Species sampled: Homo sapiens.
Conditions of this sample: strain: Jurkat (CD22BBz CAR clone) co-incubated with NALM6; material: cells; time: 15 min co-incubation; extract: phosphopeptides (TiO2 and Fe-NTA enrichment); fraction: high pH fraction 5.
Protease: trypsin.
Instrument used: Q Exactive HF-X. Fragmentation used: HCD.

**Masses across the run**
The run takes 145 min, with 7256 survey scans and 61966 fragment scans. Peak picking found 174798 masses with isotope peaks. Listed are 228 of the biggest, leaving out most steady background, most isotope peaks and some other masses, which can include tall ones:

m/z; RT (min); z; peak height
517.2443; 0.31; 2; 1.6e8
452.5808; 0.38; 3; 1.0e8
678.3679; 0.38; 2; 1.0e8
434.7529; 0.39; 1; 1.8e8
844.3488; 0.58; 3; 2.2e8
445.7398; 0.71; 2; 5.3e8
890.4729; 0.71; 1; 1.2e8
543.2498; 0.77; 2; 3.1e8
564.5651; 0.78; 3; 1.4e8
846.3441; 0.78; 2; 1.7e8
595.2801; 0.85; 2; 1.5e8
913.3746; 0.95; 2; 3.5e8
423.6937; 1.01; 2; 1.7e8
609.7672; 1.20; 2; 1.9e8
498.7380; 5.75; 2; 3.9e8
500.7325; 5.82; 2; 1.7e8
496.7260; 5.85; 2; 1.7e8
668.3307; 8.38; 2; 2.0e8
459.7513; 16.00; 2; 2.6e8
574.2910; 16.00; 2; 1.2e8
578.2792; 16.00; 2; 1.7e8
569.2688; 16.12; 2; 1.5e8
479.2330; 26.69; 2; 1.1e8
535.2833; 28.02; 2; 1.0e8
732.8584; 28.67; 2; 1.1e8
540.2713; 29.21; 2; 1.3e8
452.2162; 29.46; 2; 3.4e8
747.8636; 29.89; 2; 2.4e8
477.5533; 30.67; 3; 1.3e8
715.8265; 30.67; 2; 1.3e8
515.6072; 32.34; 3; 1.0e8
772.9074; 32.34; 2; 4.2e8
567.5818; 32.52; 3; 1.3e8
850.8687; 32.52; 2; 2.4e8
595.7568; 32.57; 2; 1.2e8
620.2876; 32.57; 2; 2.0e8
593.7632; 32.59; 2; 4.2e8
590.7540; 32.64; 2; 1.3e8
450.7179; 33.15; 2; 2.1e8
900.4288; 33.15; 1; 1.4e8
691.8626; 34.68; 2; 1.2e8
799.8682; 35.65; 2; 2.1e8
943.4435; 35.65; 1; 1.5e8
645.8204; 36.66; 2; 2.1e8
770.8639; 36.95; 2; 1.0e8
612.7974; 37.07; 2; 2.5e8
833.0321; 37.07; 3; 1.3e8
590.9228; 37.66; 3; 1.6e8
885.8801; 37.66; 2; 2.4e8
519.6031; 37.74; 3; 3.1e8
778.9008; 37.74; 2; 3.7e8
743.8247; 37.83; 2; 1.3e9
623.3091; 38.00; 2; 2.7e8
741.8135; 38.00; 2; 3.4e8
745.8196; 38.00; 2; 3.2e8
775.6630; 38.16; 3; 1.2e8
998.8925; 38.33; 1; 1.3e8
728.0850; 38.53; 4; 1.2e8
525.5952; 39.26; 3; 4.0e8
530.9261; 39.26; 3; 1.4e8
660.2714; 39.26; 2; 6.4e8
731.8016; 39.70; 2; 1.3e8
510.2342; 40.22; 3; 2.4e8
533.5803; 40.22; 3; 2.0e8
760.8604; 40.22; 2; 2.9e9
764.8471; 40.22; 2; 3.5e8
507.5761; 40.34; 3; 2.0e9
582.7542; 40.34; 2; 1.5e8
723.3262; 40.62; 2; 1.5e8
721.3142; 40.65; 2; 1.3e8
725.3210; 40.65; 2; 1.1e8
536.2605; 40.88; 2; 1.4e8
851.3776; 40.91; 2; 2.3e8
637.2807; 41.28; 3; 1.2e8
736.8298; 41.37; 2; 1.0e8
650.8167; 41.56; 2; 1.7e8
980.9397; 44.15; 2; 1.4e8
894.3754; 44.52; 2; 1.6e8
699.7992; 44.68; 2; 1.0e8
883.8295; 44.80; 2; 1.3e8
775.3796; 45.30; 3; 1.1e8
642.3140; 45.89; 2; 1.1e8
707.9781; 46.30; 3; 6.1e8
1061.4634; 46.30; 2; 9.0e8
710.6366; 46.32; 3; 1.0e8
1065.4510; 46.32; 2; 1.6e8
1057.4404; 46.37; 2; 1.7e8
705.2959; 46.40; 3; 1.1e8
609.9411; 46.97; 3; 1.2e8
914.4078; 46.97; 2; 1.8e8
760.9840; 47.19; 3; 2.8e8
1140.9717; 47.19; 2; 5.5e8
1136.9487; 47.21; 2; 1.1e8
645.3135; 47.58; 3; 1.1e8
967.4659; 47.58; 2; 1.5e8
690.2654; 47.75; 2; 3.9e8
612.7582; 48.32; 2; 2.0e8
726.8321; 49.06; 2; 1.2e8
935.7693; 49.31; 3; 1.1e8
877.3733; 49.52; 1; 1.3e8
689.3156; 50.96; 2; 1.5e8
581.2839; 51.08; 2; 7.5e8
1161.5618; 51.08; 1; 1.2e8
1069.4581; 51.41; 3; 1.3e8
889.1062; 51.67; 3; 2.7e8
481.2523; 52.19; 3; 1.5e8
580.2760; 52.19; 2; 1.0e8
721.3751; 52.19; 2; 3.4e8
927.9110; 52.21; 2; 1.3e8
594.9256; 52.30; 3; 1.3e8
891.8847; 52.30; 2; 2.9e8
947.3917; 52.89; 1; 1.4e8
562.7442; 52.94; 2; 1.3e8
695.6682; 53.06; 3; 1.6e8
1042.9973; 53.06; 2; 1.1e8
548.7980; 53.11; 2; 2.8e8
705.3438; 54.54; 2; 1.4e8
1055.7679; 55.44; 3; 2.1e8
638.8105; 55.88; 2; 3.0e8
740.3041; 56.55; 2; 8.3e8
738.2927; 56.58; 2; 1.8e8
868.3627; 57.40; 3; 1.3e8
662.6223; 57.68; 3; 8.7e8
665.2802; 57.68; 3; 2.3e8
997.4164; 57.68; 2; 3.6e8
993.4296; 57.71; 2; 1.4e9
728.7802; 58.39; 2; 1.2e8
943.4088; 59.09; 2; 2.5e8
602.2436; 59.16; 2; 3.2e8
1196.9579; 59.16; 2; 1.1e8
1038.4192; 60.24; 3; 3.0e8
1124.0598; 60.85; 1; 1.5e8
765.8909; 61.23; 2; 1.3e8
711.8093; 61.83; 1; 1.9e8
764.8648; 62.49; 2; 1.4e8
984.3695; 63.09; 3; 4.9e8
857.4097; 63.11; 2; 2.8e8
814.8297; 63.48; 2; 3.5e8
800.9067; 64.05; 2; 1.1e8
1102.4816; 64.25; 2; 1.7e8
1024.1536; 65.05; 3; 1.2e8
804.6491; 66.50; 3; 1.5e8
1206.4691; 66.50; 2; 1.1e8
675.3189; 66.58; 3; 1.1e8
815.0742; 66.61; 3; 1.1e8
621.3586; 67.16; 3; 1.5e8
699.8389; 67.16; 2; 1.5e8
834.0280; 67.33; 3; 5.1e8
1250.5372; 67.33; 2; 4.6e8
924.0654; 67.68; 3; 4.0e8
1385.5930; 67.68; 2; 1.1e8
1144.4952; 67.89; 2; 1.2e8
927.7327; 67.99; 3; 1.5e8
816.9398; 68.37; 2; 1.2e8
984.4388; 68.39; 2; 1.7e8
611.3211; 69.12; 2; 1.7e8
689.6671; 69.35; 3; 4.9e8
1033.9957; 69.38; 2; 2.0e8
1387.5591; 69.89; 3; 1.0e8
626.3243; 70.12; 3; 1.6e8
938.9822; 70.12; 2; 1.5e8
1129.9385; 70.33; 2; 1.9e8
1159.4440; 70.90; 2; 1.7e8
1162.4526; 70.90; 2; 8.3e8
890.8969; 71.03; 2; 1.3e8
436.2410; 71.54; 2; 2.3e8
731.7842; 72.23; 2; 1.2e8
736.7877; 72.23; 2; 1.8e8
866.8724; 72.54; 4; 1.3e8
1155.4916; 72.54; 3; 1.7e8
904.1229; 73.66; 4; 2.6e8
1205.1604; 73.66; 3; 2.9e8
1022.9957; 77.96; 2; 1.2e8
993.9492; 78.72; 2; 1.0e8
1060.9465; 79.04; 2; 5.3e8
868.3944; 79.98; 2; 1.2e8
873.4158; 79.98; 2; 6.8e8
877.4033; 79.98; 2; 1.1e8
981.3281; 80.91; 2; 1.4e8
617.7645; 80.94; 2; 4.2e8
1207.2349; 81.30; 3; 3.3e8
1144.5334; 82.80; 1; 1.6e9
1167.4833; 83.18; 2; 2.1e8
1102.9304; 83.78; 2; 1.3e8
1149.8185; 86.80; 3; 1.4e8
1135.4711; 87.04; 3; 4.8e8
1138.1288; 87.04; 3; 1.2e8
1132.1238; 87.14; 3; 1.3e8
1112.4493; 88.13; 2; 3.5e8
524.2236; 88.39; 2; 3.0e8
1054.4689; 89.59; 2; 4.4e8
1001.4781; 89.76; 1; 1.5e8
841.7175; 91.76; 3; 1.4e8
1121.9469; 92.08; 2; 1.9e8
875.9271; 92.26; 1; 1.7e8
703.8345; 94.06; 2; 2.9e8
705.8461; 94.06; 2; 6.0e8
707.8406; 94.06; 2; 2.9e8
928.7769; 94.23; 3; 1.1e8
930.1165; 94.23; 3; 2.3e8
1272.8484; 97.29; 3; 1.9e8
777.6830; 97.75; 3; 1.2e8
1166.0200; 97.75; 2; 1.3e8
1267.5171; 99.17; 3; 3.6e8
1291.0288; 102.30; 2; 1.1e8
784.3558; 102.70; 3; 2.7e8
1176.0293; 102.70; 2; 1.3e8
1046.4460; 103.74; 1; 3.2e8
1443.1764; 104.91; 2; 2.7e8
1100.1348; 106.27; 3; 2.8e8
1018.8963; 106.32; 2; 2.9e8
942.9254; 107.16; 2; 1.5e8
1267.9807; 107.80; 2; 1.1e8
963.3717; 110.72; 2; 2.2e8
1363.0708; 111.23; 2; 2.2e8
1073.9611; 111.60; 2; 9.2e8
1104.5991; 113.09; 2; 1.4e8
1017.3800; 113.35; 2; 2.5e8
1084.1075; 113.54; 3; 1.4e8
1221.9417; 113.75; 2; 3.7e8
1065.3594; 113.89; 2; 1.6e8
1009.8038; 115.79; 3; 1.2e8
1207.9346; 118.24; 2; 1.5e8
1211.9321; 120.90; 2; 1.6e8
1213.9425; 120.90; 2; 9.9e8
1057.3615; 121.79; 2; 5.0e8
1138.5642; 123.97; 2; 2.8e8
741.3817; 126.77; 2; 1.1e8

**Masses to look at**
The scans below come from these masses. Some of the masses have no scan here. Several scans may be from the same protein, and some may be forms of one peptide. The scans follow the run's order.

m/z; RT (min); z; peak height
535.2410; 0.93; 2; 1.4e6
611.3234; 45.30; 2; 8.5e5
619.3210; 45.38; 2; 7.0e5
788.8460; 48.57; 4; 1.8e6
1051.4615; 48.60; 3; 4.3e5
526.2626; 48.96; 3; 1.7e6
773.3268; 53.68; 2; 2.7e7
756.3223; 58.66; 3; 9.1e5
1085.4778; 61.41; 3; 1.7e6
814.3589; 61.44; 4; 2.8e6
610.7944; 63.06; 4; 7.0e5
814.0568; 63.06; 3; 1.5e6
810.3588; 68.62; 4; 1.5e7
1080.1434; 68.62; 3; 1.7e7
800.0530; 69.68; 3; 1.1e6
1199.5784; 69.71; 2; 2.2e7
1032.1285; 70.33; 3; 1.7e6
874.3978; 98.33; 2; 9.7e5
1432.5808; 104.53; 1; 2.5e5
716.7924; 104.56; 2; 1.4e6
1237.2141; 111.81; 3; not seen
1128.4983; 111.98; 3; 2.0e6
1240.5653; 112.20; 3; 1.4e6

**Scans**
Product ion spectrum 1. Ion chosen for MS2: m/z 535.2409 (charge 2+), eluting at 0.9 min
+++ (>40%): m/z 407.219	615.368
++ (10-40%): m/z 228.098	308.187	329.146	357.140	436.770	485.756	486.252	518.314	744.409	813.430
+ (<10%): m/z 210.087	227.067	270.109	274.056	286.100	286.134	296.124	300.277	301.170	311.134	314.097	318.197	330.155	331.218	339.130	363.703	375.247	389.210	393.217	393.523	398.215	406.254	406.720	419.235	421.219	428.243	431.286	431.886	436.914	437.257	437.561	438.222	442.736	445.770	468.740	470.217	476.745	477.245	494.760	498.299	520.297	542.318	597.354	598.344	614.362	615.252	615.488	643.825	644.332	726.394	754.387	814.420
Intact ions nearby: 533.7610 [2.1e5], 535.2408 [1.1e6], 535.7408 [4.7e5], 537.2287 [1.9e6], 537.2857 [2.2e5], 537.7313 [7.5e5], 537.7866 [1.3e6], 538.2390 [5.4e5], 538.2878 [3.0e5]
Ion assignments:
  318.197 y2
  431.286 y3
  518.314 y4
  615.368 y5
  308.187 y5++
  744.409 y6
  301.170 y2-NH3
  597.354 y5-H2O
  598.344 y5-NH3
  726.394 y6-H2O
  363.703 y6-H2O++
  813.430 y7-H3PO4
  407.219 y7-H3PO4++
  442.736 y8-H3PO4++
  228.098 b3-H3PO4
  357.140 b4-H3PO4
  486.252 prec-H3PO4++
Top candidate: SAS(ph)EPSLHR(+6) (prob. 0.99)
Source protein: Serine/threonine-protein kinase A-Raf (ARAF, P10398) (or a close relative)

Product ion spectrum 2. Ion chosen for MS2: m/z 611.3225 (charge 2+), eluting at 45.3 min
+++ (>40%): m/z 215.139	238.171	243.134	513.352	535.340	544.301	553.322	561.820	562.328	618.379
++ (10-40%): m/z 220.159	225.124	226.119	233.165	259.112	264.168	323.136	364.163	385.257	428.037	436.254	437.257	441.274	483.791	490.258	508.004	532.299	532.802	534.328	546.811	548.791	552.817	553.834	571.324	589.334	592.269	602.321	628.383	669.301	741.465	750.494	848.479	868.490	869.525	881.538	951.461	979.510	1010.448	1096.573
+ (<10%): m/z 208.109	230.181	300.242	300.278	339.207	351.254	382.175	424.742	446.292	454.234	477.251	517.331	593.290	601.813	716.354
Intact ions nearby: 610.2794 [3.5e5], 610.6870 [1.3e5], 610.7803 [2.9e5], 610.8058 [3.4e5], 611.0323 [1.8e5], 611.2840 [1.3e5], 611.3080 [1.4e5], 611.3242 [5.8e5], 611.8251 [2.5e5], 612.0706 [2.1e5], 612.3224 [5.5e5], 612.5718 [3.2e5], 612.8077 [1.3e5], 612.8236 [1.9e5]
Ion assignments:
  238.171 y2
  351.254 y3
  535.340 y5
  716.354 y6
  848.479 y7
  424.742 y7++
  979.510 y8
  490.258 y8++
  546.811 y9++
  243.134 b2
  220.159 y2-H2O
  517.331 y5-H2O
  618.379 y6-H3PO4
  750.494 y7-H3PO4
  881.538 y8-H3PO4
  441.274 y8-H3PO4++
  225.124 b2-H2O
  589.334 b5-H3PO4
  669.301 b5-H2O
  215.139 a2
  562.328 prec-H3PO4++
  602.321 prec-H2O++
  264.168 internal-MK(+4)
Top candidate: ELMK(+4)T(ph)PSISK(+4) (prob. 0.99)
Source protein: Rho GTPase-activating protein 45 (ARHGAP45, Q92619)

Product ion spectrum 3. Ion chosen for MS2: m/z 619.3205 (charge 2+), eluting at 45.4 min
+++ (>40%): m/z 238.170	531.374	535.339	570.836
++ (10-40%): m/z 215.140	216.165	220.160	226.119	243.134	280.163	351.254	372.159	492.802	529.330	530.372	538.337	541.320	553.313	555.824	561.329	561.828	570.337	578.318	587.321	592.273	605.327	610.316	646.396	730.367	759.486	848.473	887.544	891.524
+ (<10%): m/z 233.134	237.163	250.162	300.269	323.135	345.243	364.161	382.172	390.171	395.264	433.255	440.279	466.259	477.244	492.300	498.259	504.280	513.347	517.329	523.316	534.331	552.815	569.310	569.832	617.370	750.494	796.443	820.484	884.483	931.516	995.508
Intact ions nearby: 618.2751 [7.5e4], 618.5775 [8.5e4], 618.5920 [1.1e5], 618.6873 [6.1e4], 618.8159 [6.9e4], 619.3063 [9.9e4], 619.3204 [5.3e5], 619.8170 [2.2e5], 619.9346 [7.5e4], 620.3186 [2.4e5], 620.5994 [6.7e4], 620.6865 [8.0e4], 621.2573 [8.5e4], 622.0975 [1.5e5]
Relative to scan 2, the neutral mass is about 16.00 Da heavier. Shared peaks include scan 2's b2, y2, y3, y5 and y7. Shifted by that mass, divided by the ion's charge: that scan's y8 to 995.508, y8++ to 498.259.
Ion assignments:
  238.170 y2
  351.254 y3
  535.339 y5
  848.473 y7
  995.508 y8
  498.259 y8++
  243.134 b2
  390.171 b3
  220.160 y2-H2O
  517.329 y5-H2O
  750.494 y7-H3PO4
  931.516 y8-CH4SO
  466.259 y8-CH4SO++
  372.159 b3-H2O
  504.280 b4-H2O
  605.327 b5-H3PO4
  215.140 a2
  570.337 prec-H3PO4++
  587.321 prec-CH4SO++
  610.316 prec-H2O++
Top candidate: ELM(ox)K(+4)T(ph)PSISK(+4) (prob. 0.99)
Source protein: Rho GTPase-activating protein 45 (ARHGAP45, Q92619)

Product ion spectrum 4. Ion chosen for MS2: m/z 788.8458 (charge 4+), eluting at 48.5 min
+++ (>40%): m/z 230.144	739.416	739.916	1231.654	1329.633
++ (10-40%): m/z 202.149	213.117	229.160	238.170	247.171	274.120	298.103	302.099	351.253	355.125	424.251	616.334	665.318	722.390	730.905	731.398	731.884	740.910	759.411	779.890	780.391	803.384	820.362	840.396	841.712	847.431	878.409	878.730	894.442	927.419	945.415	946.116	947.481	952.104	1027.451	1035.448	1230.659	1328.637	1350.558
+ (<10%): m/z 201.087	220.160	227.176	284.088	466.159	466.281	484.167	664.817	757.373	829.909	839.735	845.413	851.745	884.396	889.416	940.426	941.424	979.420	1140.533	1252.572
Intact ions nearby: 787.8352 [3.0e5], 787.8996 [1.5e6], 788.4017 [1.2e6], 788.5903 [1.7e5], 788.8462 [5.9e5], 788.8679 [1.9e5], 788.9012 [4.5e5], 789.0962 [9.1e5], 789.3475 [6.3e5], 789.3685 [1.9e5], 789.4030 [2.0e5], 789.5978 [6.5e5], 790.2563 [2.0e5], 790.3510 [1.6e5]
Ion assignments:
  238.170 y2
  424.251 y3
  759.411 y6
  940.426 y7
  1027.451 y8
  1140.533 y9
  829.909 y14++
  803.384 y20+++
  841.712 y21+++
  884.396 y22+++
  927.419 y23+++
  201.087 b2
  220.160 y2-H2O
  1252.572 y10-NH3
  878.409 y15-H2O++
  298.103 b3-H2O
  355.125 b4-H2O
  484.167 b5-H2O
  941.424 y7 M+1
Top candidate: EADGEQDEEEK(+4)DDGEAK(+4)EIST(ph)PTHWSK(+4) (prob. 0.85)
Source protein: Cell division cycle and apoptosis regulator protein 1 (CCAR1, Q8IX12)

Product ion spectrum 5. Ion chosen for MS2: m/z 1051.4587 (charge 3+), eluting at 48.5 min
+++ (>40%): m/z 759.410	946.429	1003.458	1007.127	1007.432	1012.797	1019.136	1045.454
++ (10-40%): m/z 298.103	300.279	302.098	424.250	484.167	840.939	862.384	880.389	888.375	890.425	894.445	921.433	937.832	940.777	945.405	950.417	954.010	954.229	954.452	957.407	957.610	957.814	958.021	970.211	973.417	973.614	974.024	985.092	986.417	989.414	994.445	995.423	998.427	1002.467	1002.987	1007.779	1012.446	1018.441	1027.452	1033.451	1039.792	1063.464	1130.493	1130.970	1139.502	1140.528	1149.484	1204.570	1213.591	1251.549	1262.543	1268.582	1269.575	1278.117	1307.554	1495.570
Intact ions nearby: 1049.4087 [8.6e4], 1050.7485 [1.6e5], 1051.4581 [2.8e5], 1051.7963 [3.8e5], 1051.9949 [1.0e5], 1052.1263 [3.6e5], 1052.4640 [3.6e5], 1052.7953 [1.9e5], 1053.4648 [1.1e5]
Same neutral mass as scan 4, at another charge and at about the same time. Recurring here: scan 4's y3, y6, y8 and y9.
Ion assignments:
  424.250 y3
  759.410 y6
  1027.452 y8
  1140.528 y9
  1269.575 y10
  1204.570 y20++
  946.429 y24+++
  1063.464 b19++
  1251.549 y10-H2O
  1002.467 y17-NH3++
  298.103 b3-H2O
  484.167 b5-H2O
  1045.454 prec-H2O+++
  302.098 internal-DGE
Top candidate: EADGEQDEEEK(+4)DDGEAK(+4)EIST(ph)PTHWSK(+4) (prob. 0.50); alternatively EADGEQDEEEK(+4)DDGEAK(+4)EIS(ph)TPTHWSK(+4) (prob. 0.05)
Source protein: Cell division cycle and apoptosis regulator protein 1 (CCAR1, Q8IX12), if the peptide is right

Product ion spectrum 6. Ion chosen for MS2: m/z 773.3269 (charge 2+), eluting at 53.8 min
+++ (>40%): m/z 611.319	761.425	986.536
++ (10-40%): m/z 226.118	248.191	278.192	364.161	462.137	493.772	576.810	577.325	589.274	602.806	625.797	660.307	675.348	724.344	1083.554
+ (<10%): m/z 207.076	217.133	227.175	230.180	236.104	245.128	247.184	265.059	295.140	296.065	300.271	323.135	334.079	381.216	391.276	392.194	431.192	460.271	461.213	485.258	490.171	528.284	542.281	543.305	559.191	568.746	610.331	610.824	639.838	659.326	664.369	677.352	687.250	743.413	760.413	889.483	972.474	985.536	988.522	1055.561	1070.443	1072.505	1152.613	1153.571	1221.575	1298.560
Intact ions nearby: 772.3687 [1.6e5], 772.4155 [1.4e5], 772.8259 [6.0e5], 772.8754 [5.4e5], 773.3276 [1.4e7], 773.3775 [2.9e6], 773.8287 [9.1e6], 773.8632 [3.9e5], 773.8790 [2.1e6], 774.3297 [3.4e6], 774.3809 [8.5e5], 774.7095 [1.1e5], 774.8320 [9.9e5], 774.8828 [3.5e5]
Ion assignments:
  278.192 y2
  391.276 y3
  664.369 y6
  761.425 y7
  381.216 y7++
  889.483 y8
  986.536 y9
  493.772 y9++
  625.797 y11++
  296.065 b3
  743.413 y7-H2O
  485.258 y9-NH3++
  1055.561 y10-H3PO4
  528.284 y10-H3PO4++
  1152.613 y11-H3PO4
  576.810 y11-H3PO4++
  660.307 y12-H3PO4++
  295.140 b4-H3PO4
  462.137 b5-H3PO4
  559.191 b6-H3PO4
  687.250 b7-H3PO4
  724.344 prec-H3PO4++
  226.118 internal-PQ
  265.059 internal-S(ph)P
  490.171 internal-PS(ph)PQ
Top candidate: AGS(ph)PS(ph)PQPSGELPR(+6) (prob. 0.99)
Source protein: Rho GTPase-activating protein 45 (ARHGAP45, Q92619)

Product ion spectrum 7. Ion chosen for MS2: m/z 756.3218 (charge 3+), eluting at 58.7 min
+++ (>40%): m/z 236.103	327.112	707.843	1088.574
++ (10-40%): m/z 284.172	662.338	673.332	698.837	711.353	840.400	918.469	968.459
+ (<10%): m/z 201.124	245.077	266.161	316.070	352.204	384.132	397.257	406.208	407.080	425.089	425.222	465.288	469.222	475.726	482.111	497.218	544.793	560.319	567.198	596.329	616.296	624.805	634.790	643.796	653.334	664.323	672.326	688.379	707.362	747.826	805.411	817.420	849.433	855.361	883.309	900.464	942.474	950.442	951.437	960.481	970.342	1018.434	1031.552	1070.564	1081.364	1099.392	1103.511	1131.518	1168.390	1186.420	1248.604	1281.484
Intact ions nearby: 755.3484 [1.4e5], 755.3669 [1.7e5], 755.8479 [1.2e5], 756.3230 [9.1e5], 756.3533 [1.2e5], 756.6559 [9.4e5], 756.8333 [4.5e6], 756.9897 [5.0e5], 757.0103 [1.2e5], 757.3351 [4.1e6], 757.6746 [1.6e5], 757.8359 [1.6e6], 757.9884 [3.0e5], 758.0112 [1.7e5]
Ion assignments:
  352.204 y3
  465.288 y4
  596.329 y5
  711.353 y6
  840.400 y7
  968.459 y8
  245.077 b2
  883.309 b7
  970.342 b8
  1099.392 b9
  1186.420 b10
  950.442 y8-H2O
  951.437 y8-NH3
  475.726 y8-H2O++
  1081.364 b9-H2O
  1281.484 b11-H2O
Top candidate: DEENHEESESLQEDMLGNR(+6) (prob. 0.99)
Source protein: Cell division cycle and apoptosis regulator protein 1 (CCAR1, Q8IX12)

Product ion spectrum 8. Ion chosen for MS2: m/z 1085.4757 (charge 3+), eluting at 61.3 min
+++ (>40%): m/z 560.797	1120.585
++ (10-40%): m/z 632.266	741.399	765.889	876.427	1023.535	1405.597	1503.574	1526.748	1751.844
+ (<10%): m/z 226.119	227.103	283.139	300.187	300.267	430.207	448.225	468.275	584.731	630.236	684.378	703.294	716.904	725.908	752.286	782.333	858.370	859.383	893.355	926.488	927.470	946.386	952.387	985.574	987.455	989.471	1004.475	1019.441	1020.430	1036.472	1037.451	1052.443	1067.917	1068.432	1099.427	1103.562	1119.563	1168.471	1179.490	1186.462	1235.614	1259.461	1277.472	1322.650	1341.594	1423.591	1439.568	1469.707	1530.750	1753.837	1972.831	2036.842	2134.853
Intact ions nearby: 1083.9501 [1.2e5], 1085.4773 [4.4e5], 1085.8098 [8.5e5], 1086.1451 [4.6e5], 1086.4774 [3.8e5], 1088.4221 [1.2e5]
Ion assignments:
  684.378 y6
  741.399 y7
  926.488 y9
  1023.535 y10
  1120.585 y11
  560.797 y11++
  1235.614 y12
  1322.650 y13
  1469.707 y14
  1526.748 y15
  1751.844 y17
  876.427 y17++
  989.471 y19++
  300.187 b2
  782.333 b6
  1277.472 b10
  1503.574 b12
  752.286 b12++
  893.355 b15++
  2134.853 b18
  1067.917 b18++
  1103.562 y11-NH3
  468.275 b4-H3PO4
  1099.427 b9-H2O
  1179.490 b10-H3PO4
  1259.461 b10-H2O
  630.236 b10-H2O++
  1405.597 b12-H3PO4
  1439.568 b12-CH4SO
  703.294 b12-H3PO4++
  2036.842 b18-H3PO4
  226.119 internal-PQ
  227.103 internal-PE
  283.139 internal-PQG
  430.207 internal-PQGF
  632.266 internal-PQGFSD
Top candidate: R(+6)HS(ph)VSEM(ox)TSC(cam)PEPQGFSDPPGQGPTGTFR(+6) (prob. 0.85); alternatively R(+6)HSVS(ph)EM(ox)TSC(cam)PEPQGFSDPPGQGPTGTFR(+6) (prob. 0.10)
Source protein: Proline-rich protein 5 (PRR5, P85299)

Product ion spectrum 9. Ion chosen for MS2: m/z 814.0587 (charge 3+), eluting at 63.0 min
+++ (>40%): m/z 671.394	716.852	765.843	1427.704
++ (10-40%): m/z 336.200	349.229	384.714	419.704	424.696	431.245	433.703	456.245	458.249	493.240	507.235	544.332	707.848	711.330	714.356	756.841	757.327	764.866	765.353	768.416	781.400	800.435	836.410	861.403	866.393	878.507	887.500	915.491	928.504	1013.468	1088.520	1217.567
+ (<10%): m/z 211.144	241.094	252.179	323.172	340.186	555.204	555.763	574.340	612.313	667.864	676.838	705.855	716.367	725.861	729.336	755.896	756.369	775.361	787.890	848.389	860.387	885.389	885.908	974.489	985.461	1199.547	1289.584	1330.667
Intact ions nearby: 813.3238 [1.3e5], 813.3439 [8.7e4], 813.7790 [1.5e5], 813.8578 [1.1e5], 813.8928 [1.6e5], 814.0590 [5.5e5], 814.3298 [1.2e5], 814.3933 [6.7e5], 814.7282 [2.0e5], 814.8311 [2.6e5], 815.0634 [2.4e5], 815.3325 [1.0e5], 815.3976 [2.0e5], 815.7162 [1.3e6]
Ion assignments:
  252.179 y2
  349.229 y3
  574.340 y5
  671.394 y6
  336.200 y6++
  800.435 y7
  1088.520 y9
  1217.567 y10
  1427.704 y12
  714.356 y12++
  787.890 y13++
  729.336 b6
  866.393 b7
  433.703 b7++
  1013.468 b8
  507.235 b8++
  555.763 b9++
  756.841 b12++
  885.389 b14++
  1199.547 y10-H2O
  431.245 b4-H3PO4
  544.332 b5-H3PO4
  711.330 b6-H2O
  768.416 b7-H3PO4
  848.389 b7-H2O
  384.714 b7-H3PO4++
  424.696 b7-H2O++
  915.491 b8-H3PO4
  458.249 b8-H3PO4++
  707.848 b12-H3PO4++
  836.410 b14-H3PO4++
  781.400 prec-H3PO4+++
  211.144 internal-PI
  323.172 internal-PPQ
  340.186 internal-PIE
Top candidate: R(+6)ANT(ph)LSHFPIEC(cam)QEPPQPAR(+6) (prob. 0.98)
Source protein: TBC1 domain family member 1 (TBC1D1, Q86TI0)

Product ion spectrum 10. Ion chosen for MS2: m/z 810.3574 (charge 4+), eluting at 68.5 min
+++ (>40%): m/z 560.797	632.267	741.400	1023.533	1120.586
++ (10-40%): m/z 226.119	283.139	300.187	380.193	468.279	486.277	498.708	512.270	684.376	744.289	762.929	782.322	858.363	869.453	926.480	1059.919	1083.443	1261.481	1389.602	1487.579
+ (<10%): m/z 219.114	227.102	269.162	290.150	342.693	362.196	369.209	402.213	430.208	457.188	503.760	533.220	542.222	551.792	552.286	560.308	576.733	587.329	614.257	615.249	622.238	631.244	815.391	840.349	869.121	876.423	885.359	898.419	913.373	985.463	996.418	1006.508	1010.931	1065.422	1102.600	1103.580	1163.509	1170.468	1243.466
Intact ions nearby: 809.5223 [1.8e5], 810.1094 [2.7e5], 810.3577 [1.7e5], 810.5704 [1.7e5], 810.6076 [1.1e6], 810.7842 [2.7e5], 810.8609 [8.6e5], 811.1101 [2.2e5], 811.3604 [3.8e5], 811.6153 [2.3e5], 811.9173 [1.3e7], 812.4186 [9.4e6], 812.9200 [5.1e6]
Relative to scan 8, this peptide measures about 16.00 Da lighter. Recurring here: that scan's b6, y6, y7, y9, y10, y11, y11++ and y17++. Shifted by that mass, divided by the ion's charge: scan 8's b10 to 1261.481, b12 to 1487.579, b12++ to 744.289, b15++ to 885.359, b18++ to 1059.919.
Ion assignments:
  486.277 y4
  587.329 y5
  684.376 y6
  342.693 y6++
  741.400 y7
  869.453 y8
  926.480 y9
  1023.533 y10
  512.270 y10++
  1120.586 y11
  560.797 y11++
  876.423 y17++
  300.187 b2
  782.322 b6
  913.373 b7
  457.188 b7++
  1261.481 b10
  631.244 b10++
  1487.579 b12
  744.289 b12++
  885.359 b15++
  1059.919 b18++
  362.196 y7-H2O++
  1006.508 y10-NH3
  503.760 y10-NH3++
  551.792 y11-H2O++
  552.286 y11-NH3++
  369.209 b3-H3PO4
  468.279 b4-H3PO4
  815.391 b7-H3PO4
  996.418 b8-H2O
  498.708 b8-H2O++
  1083.443 b9-H2O
  542.222 b9-H2O++
  1243.466 b10-H2O
  622.238 b10-H2O++
  1389.602 b12-H3PO4
  1010.931 b18-H3PO4++
  226.119 internal-PQ
  227.102 internal-PE
  283.139 internal-PQG
  380.193 internal-PPGQ
  430.208 internal-PQGF
  632.267 internal-PQGFSD
Top candidate: R(+6)HS(ph)VSEMTSC(cam)PEPQGFSDPPGQGPTGTFR(+6) (prob. 0.85); alternatively R(+6)HSVS(ph)EMTSC(cam)PEPQGFSDPPGQGPTGTFR(+6) (prob. 0.10)
Source protein: Proline-rich protein 5 (PRR5, P85299)

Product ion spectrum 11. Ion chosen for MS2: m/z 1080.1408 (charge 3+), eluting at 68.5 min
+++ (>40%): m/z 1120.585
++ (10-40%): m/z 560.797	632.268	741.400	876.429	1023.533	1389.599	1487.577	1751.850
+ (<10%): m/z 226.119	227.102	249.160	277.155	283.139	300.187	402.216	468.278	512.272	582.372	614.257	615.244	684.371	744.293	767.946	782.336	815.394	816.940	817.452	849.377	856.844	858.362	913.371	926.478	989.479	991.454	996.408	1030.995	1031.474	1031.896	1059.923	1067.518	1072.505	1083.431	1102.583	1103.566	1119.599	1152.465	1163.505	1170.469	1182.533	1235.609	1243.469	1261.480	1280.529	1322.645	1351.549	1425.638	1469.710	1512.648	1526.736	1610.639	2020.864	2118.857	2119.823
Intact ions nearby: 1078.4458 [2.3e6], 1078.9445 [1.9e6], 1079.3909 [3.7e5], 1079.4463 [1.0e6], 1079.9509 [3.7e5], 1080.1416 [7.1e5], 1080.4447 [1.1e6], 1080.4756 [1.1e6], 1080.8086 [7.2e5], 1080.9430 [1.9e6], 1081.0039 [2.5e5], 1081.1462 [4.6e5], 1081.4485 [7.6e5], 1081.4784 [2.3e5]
The same neutral mass as scan 10, at another charge and at about the same time. Shared peaks include scan 10's y6, y7, y9, y10, y10++, y11, y11++ and y17++.
Ion assignments:
  684.371 y6
  741.400 y7
  926.478 y9
  1023.533 y10
  512.272 y10++
  1120.585 y11
  560.797 y11++
  1235.609 y12
  1322.645 y13
  1469.710 y14
  1526.736 y15
  1751.850 y17
  876.429 y17++
  989.479 y19++
  300.187 b2
  782.336 b6
  913.371 b7
  1261.480 b10
  1487.577 b12
  744.293 b12++
  856.844 b14++
  2118.857 b18
  1059.923 b18++
  1102.583 y11-H2O
  1103.566 y11-NH3
  468.278 b4-H3PO4
  815.394 b7-H3PO4
  996.408 b8-H2O
  1083.431 b9-H2O
  1163.505 b10-H3PO4
  1243.469 b10-H2O
  1389.599 b12-H3PO4
  2020.864 b18-H3PO4
  226.119 internal-PQ
  227.102 internal-PE
  283.139 internal-PQG
  632.268 internal-PQGFSD
Top candidate: R(+6)HS(ph)VSEMTSC(cam)PEPQGFSDPPGQGPTGTFR(+6) (prob. 0.80); alternatively R(+6)HSVS(ph)EMTSC(cam)PEPQGFSDPPGQGPTGTFR(+6) (prob. 0.15)
Source protein: Proline-rich protein 5 (PRR5, P85299)

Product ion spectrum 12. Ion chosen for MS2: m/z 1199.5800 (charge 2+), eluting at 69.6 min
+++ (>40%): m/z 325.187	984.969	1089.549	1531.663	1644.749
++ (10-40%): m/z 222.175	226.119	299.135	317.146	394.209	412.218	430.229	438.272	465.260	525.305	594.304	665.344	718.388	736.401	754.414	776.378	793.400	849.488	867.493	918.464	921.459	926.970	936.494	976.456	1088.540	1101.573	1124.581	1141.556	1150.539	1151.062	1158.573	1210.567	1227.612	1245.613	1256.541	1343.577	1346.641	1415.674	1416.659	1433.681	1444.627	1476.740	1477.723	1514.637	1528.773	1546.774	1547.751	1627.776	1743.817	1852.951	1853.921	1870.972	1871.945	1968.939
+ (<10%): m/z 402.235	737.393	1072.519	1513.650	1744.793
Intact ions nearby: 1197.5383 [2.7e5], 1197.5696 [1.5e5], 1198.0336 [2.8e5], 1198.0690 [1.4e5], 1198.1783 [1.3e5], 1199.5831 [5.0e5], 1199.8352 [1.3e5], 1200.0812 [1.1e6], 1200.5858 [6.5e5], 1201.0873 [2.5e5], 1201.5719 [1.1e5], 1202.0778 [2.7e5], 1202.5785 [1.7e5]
Ion assignments:
  222.175 y2
  465.260 y4
  594.304 y5
  665.344 y6
  793.400 y7
  921.459 y8
  1089.549 y10
  1256.541 y11
  1343.577 y12
  1444.627 y13
  1531.663 y14
  1644.749 y15
  1743.817 y16
  1968.939 y18
  984.969 y18++
  430.229 b5
  754.414 b8
  867.493 b9
  776.378 y7-NH3
  1072.519 y10-NH3
  1158.573 y11-H3PO4
  1245.613 y12-H3PO4
  1346.641 y13-H3PO4
  1433.681 y14-H3PO4
  1513.650 y14-H2O
  1514.637 y14-NH3
  1546.774 y15-H3PO4
  1870.972 y18-H3PO4
  976.456 y18-NH3++
  412.218 b5-H2O
  736.401 b8-H2O
  737.393 b8-NH3
  849.488 b9-H2O
  1124.581 b12-H2O
  402.235 a5
  226.119 internal-PQ
  317.146 internal-GSTA
  325.187 internal-PQV
  438.272 internal-PQVL
  525.305 internal-PQVLS
Top candidate: LGSTAPQVLSTSS(ph)PAQQAENEAK(+4) (prob. 0.98)
Source protein: NSFL1 cofactor p47 (NSFL1C, Q9UNZ2)

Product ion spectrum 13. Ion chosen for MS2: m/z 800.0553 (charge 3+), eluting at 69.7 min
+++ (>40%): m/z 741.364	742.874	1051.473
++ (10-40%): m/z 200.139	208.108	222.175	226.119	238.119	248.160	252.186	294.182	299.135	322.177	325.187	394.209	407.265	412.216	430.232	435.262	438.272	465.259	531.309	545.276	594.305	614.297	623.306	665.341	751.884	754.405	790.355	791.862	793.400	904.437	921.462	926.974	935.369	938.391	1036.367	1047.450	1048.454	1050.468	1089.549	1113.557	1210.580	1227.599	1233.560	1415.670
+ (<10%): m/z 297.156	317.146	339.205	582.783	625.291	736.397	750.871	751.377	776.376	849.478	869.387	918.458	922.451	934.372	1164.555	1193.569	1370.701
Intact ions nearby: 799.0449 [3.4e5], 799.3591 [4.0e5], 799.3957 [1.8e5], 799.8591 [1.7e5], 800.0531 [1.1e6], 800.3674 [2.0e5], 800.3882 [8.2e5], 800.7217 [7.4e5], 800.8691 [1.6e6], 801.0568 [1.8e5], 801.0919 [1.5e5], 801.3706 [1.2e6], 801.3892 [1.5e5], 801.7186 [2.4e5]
Same neutral mass as scan 12, at another charge and at about the same time. The peaks in common include scan 12's b8, y2, y4, y5, y6, y7, y8 and y10.
Ion assignments:
  222.175 y2
  465.259 y4
  594.305 y5
  665.341 y6
  793.400 y7
  921.462 y8
  1089.549 y10
  545.276 y10++
  430.232 b5
  754.405 b8
  776.376 y7-NH3
  904.437 y8-NH3
  623.306 y12-H3PO4++
  412.216 b5-H2O
  736.397 b8-H2O
  849.478 b9-H2O
  297.156 internal-APQ
  317.146 internal-GSTA
  325.187 internal-PQV
  438.272 internal-PQVL
  625.291 internal-PAQQAE
Top candidate: LGSTAPQVLSTSS(ph)PAQQAENEAK(+4) (prob. 0.70); alternatively LGSTAPQVLSTS(ph)SPAQQAENEAK(+4) (prob. 0.15)
Source protein: NSFL1 cofactor p47 (NSFL1C, Q9UNZ2)

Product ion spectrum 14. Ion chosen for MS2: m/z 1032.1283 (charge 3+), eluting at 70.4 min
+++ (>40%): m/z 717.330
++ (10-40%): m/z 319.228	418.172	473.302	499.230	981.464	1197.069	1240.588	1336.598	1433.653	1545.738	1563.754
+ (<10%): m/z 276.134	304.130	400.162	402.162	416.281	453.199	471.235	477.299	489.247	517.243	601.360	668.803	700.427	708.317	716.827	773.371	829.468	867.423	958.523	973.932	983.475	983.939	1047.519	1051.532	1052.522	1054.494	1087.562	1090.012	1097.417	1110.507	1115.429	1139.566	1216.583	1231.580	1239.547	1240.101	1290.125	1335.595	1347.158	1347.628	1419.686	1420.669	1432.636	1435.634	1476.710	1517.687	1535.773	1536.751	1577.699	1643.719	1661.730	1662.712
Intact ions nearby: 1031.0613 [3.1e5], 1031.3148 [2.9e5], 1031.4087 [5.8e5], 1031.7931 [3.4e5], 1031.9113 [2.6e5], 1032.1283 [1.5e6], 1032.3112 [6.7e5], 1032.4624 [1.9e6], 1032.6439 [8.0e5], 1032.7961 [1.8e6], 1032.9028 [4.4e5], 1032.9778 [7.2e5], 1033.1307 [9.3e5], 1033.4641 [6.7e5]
Ion assignments:
  319.228 y3
  477.299 y5
  867.423 y8
  981.464 y10
  1110.507 y11
  1239.547 y12
  1336.598 y13
  668.803 y13++
  1433.653 y14
  717.330 y14++
  1577.699 y16
  1054.494 y21++
  1090.012 y22++
  1139.566 y23++
  1197.069 y24++
  1240.588 y25++
  1290.125 y26++
  1420.669 y28++
  1517.687 b14
  1661.730 b16
  708.317 y14-H2O++
  1231.580 y25-H2O++
  304.130 b3-H3PO4
  418.172 b4-H3PO4
  517.243 b5-H3PO4
  1051.532 b10-H3PO4
  1419.686 b14-H3PO4
  1476.710 b15-H3PO4
  1563.754 b16-H3PO4
  1643.719 b16-H2O
  983.939 b19-H2O++
  453.199 internal-PPEE
Top candidate: S(ph)SFNVSDVAR(+6)PEAAGSPPEEGGC(cam)TEGTPAK(+4) (prob. 0.55); alternatively SS(ph)FNVSDVAR(+6)PEAAGSPPEEGGC(cam)TEGTPAK(+4) (prob. 0.45)
Source protein: Rho GTPase-activating protein 45 (ARHGAP45, Q92619)

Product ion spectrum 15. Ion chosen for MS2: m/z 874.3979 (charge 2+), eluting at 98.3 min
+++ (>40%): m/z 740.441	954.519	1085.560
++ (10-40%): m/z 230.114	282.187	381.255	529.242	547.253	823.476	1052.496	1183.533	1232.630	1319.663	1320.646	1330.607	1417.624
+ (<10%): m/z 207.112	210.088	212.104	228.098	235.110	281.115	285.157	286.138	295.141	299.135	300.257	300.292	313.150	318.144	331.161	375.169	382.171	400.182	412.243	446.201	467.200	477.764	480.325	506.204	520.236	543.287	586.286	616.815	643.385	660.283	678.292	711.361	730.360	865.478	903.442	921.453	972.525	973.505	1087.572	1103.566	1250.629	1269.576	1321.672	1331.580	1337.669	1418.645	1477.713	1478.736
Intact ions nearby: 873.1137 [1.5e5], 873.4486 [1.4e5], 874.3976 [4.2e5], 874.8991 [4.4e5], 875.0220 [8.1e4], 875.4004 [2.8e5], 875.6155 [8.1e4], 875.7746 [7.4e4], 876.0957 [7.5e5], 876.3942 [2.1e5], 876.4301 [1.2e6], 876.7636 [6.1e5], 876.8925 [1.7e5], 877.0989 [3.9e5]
Ion assignments:
  282.187 y2
  381.255 y3
  480.325 y4
  643.385 y5
  740.441 y6
  921.453 y7
  1052.496 y8
  1183.533 y9
  1330.607 y10
  1417.624 y11
  230.114 b3
  331.161 b4
  823.476 y7-H3PO4
  903.442 y7-H2O
  412.243 y7-H3PO4++
  954.519 y8-H3PO4
  477.764 y8-H3PO4++
  1085.560 y9-H3PO4
  543.287 y9-H3PO4++
  1232.630 y10-H3PO4
  616.815 y10-H3PO4++
  1319.663 y11-H3PO4
  1477.713 y13-H3PO4
  212.104 b3-H2O
  313.150 b4-H2O
  400.182 b5-H2O
  547.253 b6-H2O
  678.292 b7-H2O
  1269.576 b12-H3PO4
  207.112 internal-SF-CO
  235.110 internal-SF
Top candidate: TAGTSFMMT(ph)PYVVTR(+6) (prob. 0.99)
Source protein: Mitogen-activated protein kinase 8 (MAPK8, P45983) (or a close relative)

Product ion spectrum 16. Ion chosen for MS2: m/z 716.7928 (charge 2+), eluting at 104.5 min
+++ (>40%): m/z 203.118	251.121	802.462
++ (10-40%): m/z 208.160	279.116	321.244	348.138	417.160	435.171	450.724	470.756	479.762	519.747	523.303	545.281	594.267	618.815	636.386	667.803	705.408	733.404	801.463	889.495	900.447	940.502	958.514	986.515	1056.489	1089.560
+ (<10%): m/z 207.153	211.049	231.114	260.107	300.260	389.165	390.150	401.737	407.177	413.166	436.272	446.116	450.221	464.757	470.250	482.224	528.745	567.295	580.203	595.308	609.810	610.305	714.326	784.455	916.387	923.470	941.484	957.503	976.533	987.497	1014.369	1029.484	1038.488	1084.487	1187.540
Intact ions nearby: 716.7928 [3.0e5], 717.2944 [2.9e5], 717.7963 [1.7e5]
Ion assignments:
  208.160 y2
  321.244 y3
  436.272 y4
  523.303 y5
  636.386 y6
  900.447 y8
  450.724 y8++
  279.116 b2
  446.116 b3
  705.408 y7-H3PO4
  802.462 y8-H3PO4
  401.737 y8-H3PO4++
  889.495 y9-H3PO4
  1056.489 y10-H3PO4
  528.745 y10-H3PO4++
  1187.540 y11-H3PO4
  594.267 y11-H3PO4++
  348.138 b3-H3PO4
  435.171 b4-H3PO4
  1014.369 b9-H3PO4
  251.121 a2
  667.803 prec-H3PO4++
  580.203 internal-PS(ph)LSD
Top candidate: FMS(ph)SPS(ph)LSDLGK(+4) (prob. 0.98)
Source protein: Proline-rich protein 5 (PRR5, P85299)

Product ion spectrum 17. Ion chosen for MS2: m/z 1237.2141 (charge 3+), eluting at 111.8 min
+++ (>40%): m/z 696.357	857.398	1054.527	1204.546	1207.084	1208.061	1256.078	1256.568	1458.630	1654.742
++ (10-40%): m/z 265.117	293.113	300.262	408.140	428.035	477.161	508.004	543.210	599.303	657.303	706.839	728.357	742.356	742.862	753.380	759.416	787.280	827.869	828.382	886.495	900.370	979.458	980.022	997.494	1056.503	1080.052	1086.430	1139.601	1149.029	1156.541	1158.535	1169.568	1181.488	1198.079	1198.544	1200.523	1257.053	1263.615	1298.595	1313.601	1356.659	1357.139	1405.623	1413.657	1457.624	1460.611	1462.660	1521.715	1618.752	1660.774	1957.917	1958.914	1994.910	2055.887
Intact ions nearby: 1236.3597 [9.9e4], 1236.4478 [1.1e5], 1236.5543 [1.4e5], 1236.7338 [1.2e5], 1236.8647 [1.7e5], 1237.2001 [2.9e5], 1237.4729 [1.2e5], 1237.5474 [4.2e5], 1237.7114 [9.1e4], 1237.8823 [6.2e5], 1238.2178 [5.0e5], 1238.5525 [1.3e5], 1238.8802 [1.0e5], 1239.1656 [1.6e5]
Ion assignments:
  599.303 y5
  696.357 y6
  753.380 y7
  997.494 y9
  1054.527 y10
  1169.568 y11
  1298.595 y12
  1458.630 y13
  1654.742 y15
  827.869 y15++
  1256.078 y22++
  293.113 b2
  408.140 b3
  787.280 b6
  900.370 b7
  1086.430 b9
  2055.887 b17
  1405.623 b24++
  1158.535 y21-H3PO4++
  1198.544 y21-H2O++
  1207.084 y22-H3PO4++
  1263.615 y23-H3PO4++
  1356.659 y25-H3PO4++
  1181.488 b10-H2O
  1618.752 b14-H3PO4
  1957.917 b17-H3PO4
  979.458 b17-H3PO4++
  265.117 a2
  1204.546 prec-H3PO4+++
  1958.914 b17-H3PO4 M+1
Top candidate: YEDYSELGELPPRS(ph)PLEPVC(cam)EDGPFGPPPEEK (prob. 0.99)
Source protein: TBC1 domain family member 1 (TBC1D1, Q86TI0)

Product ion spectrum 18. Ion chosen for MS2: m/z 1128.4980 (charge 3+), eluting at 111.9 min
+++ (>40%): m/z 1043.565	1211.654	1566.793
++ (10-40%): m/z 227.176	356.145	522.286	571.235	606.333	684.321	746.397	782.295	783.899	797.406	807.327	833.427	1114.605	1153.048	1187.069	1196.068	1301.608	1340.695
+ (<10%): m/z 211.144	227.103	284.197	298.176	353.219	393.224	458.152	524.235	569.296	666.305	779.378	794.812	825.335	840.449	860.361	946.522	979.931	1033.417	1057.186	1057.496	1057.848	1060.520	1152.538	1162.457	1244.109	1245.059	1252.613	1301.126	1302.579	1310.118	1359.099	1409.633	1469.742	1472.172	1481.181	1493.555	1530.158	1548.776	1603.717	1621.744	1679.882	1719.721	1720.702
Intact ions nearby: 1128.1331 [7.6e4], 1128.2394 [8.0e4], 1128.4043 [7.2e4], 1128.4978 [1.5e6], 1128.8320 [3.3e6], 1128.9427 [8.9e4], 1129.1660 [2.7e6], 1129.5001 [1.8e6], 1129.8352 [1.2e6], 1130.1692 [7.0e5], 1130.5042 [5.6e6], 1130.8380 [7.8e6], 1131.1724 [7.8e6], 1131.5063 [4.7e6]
Ion assignments:
  393.224 y3
  746.397 y6
  833.427 y7
  946.522 y8
  1043.565 y9
  522.286 y9++
  1114.605 y10
  1211.654 y11
  606.333 y11++
  1340.695 y12
  1469.742 y13
  1566.793 y14
  783.899 y14++
  1679.882 y15
  840.449 y15++
  1060.520 y19++
  1245.059 y22++
  1301.608 y23++
  1359.099 y24++
  227.176 b2
  284.197 b3
  782.295 b7
  1548.776 y14-H2O
  1152.538 y21-H3PO4++
  1196.068 y22-H3PO4++
  1252.613 y23-H3PO4++
  1310.118 y24-H3PO4++
  1530.158 y28-H3PO4++
  353.219 b4-H3PO4
  569.296 b6-H3PO4
  684.321 b7-H3PO4
  797.406 b8-H3PO4
  1719.721 b16-H3PO4
  860.361 b16-H3PO4++
  211.144 internal-LP
  227.103 internal-PE
  298.176 internal-PLS
  356.145 internal-PEE
  524.235 internal-PEEPA
  1153.048 y21-H3PO4++ M+1
Top candidate: LLGS(ph)SEDLSS(ph)DSESHLPEEPAPLSPQQAFR (prob. 0.35); alternatively LLGSS(ph)EDLSS(ph)DSESHLPEEPAPLSPQQAFR (prob. 0.25); alternatively LLGS(ph)SEDLSSDS(ph)ESHLPEEPAPLSPQQAFR (prob. 0.05); alternatively LLGS(ph)SEDLSSDSES(ph)HLPEEPAPLSPQQAFR (prob. 0.05)
Source protein: TBC1 domain family member 1 (TBC1D1, Q86TI0), if the peptide is right

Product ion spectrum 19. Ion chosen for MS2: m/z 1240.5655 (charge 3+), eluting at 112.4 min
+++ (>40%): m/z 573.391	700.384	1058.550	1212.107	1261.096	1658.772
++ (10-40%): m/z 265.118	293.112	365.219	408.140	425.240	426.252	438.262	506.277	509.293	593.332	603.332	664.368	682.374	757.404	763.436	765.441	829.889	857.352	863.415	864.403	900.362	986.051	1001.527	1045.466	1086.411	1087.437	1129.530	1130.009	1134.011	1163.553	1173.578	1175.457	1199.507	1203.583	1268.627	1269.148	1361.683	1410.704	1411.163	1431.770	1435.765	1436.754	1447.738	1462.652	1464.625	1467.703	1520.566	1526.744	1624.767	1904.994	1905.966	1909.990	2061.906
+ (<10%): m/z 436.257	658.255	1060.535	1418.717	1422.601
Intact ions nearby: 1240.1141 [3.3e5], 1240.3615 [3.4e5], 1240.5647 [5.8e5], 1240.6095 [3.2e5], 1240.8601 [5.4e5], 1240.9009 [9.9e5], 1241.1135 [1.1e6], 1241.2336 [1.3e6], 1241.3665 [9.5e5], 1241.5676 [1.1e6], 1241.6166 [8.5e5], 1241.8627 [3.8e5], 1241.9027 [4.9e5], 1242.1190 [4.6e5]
Relative to scan 17, the neutral mass is about 10.05 Da heavier. Shared peaks include scan 17's b2, b3 and b7. Shifted by that mass, divided by the ion's charge: that scan's y22++ to 1261.096.
Ion assignments:
  506.277 y4
  603.332 y5
  700.384 y6
  757.404 y7
  1001.527 y9
  1058.550 y10
  1173.578 y11
  1462.652 y13
  1658.772 y15
  829.889 y15++
  1261.096 y22++
  293.112 b2
  408.140 b3
  900.362 b7
  1199.507 b10
  2061.906 b17
  1129.530 b19++
  682.374 y6-H2O
  1212.107 y22-H3PO4++
  1361.683 y25-H3PO4++
  1624.767 b14-H3PO4
  265.118 a2
  658.255 internal-PVC(cam)EDG
Top candidate: YEDYSELGELPPR(+6)S(ph)PLEPVC(cam)EDGPFGPPPEEK(+4) (prob. 0.99)
Source protein: TBC1 domain family member 1 (TBC1D1, Q86TI0)

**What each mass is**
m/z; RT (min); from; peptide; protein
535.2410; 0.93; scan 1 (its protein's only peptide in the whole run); SAS(ph)EPSLHR(+6); ARAF (or a close relative) (rests on one peptide)
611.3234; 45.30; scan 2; ELMK(+4)T(ph)PSISK(+4); ARHGAP45
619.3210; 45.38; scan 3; ELM(ox)K(+4)T(ph)PSISK(+4); ARHGAP45
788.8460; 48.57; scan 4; EADGEQDEEEK(+4)DDGEAK(+4)EIST(ph)PTHWSK(+4); CCAR1
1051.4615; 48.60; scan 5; EADGEQDEEEK(+4)DDGEAK(+4)EIST(ph)PTHWSK(+4) (uncertain); CCAR1, if the peptide is right
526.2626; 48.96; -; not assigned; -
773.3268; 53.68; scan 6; AGS(ph)PS(ph)PQPSGELPR(+6); ARHGAP45
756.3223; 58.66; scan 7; DEENHEESESLQEDMLGNR(+6); CCAR1
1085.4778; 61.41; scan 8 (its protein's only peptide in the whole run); R(+6)HS(ph)VSEM(ox)TSC(cam)PEPQGFSDPPGQGPTGTFR(+6) (site uncertain); PRR5 (rests on one peptide)
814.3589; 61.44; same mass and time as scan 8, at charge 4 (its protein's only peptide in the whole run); R(+6)HS(ph)VSEM(ox)TSC(cam)PEPQGFSDPPGQGPTGTFR(+6) (site uncertain); PRR5 (rests on one peptide)
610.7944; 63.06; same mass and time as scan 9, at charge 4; R(+6)ANT(ph)LSHFPIEC(cam)QEPPQPAR(+6); TBC1D1
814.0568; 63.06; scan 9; R(+6)ANT(ph)LSHFPIEC(cam)QEPPQPAR(+6); TBC1D1
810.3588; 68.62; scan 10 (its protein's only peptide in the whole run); R(+6)HS(ph)VSEMTSC(cam)PEPQGFSDPPGQGPTGTFR(+6) (site uncertain); PRR5 (rests on one peptide)
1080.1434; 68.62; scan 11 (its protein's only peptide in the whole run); R(+6)HS(ph)VSEMTSC(cam)PEPQGFSDPPGQGPTGTFR(+6) (site uncertain); PRR5 (rests on one peptide)
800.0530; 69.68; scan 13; LGSTAPQVLSTSS(ph)PAQQAENEAK(+4) (site uncertain); NSFL1C
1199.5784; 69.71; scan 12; LGSTAPQVLSTSS(ph)PAQQAENEAK(+4); NSFL1C
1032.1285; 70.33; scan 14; S(ph)SFNVSDVAR(+6)PEAAGSPPEEGGC(cam)TEGTPAK(+4) (site uncertain); ARHGAP45
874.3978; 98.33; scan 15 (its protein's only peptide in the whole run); TAGTSFMMT(ph)PYVVTR(+6); MAPK8 (or a close relative) (rests on one peptide)
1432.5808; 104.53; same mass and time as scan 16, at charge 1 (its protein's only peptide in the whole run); FMS(ph)SPS(ph)LSDLGK(+4); PRR5 (rests on one peptide)
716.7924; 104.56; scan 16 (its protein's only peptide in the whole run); FMS(ph)SPS(ph)LSDLGK(+4); PRR5 (rests on one peptide)
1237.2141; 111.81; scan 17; YEDYSELGELPPRS(ph)PLEPVC(cam)EDGPFGPPPEEK; TBC1D1
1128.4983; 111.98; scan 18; LLGS(ph)SEDLSS(ph)DSESHLPEEPAPLSPQQAFR (only a guess); TBC1D1, if the peptide is right
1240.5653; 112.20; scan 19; YEDYSELGELPPR(+6)S(ph)PLEPVC(cam)EDGPFGPPPEEK(+4); TBC1D1

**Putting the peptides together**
- Scans 2, 3, 6 and 14: 3 peptides of Rho GTPase-activating protein 45 (ARHGAP45, Q92619). These scans cover residues 8-17, 21-34 and 577-606 of its 1136 residues.
- Scans 4 and 7: 2 peptides of Cell division cycle and apoptosis regulator protein 1 (CCAR1, Q8IX12). These scans cover residues 607-633 and 985-1003 of its 1150 residues. Scan 5 may belong here too.
- Scans 8, 10, 11 and 16: 2 peptides of Proline-rich protein 5 (PRR5, P85299). These scans cover residues 9-20 and 280-308 of its 388 residues.
- Scans 9, 17 and 19: 2 peptides of TBC1 domain family member 1 (TBC1D1, Q86TI0). These scans cover residues 593-612 and 682-713 of its 1168 residues. Scan 18 may belong here too.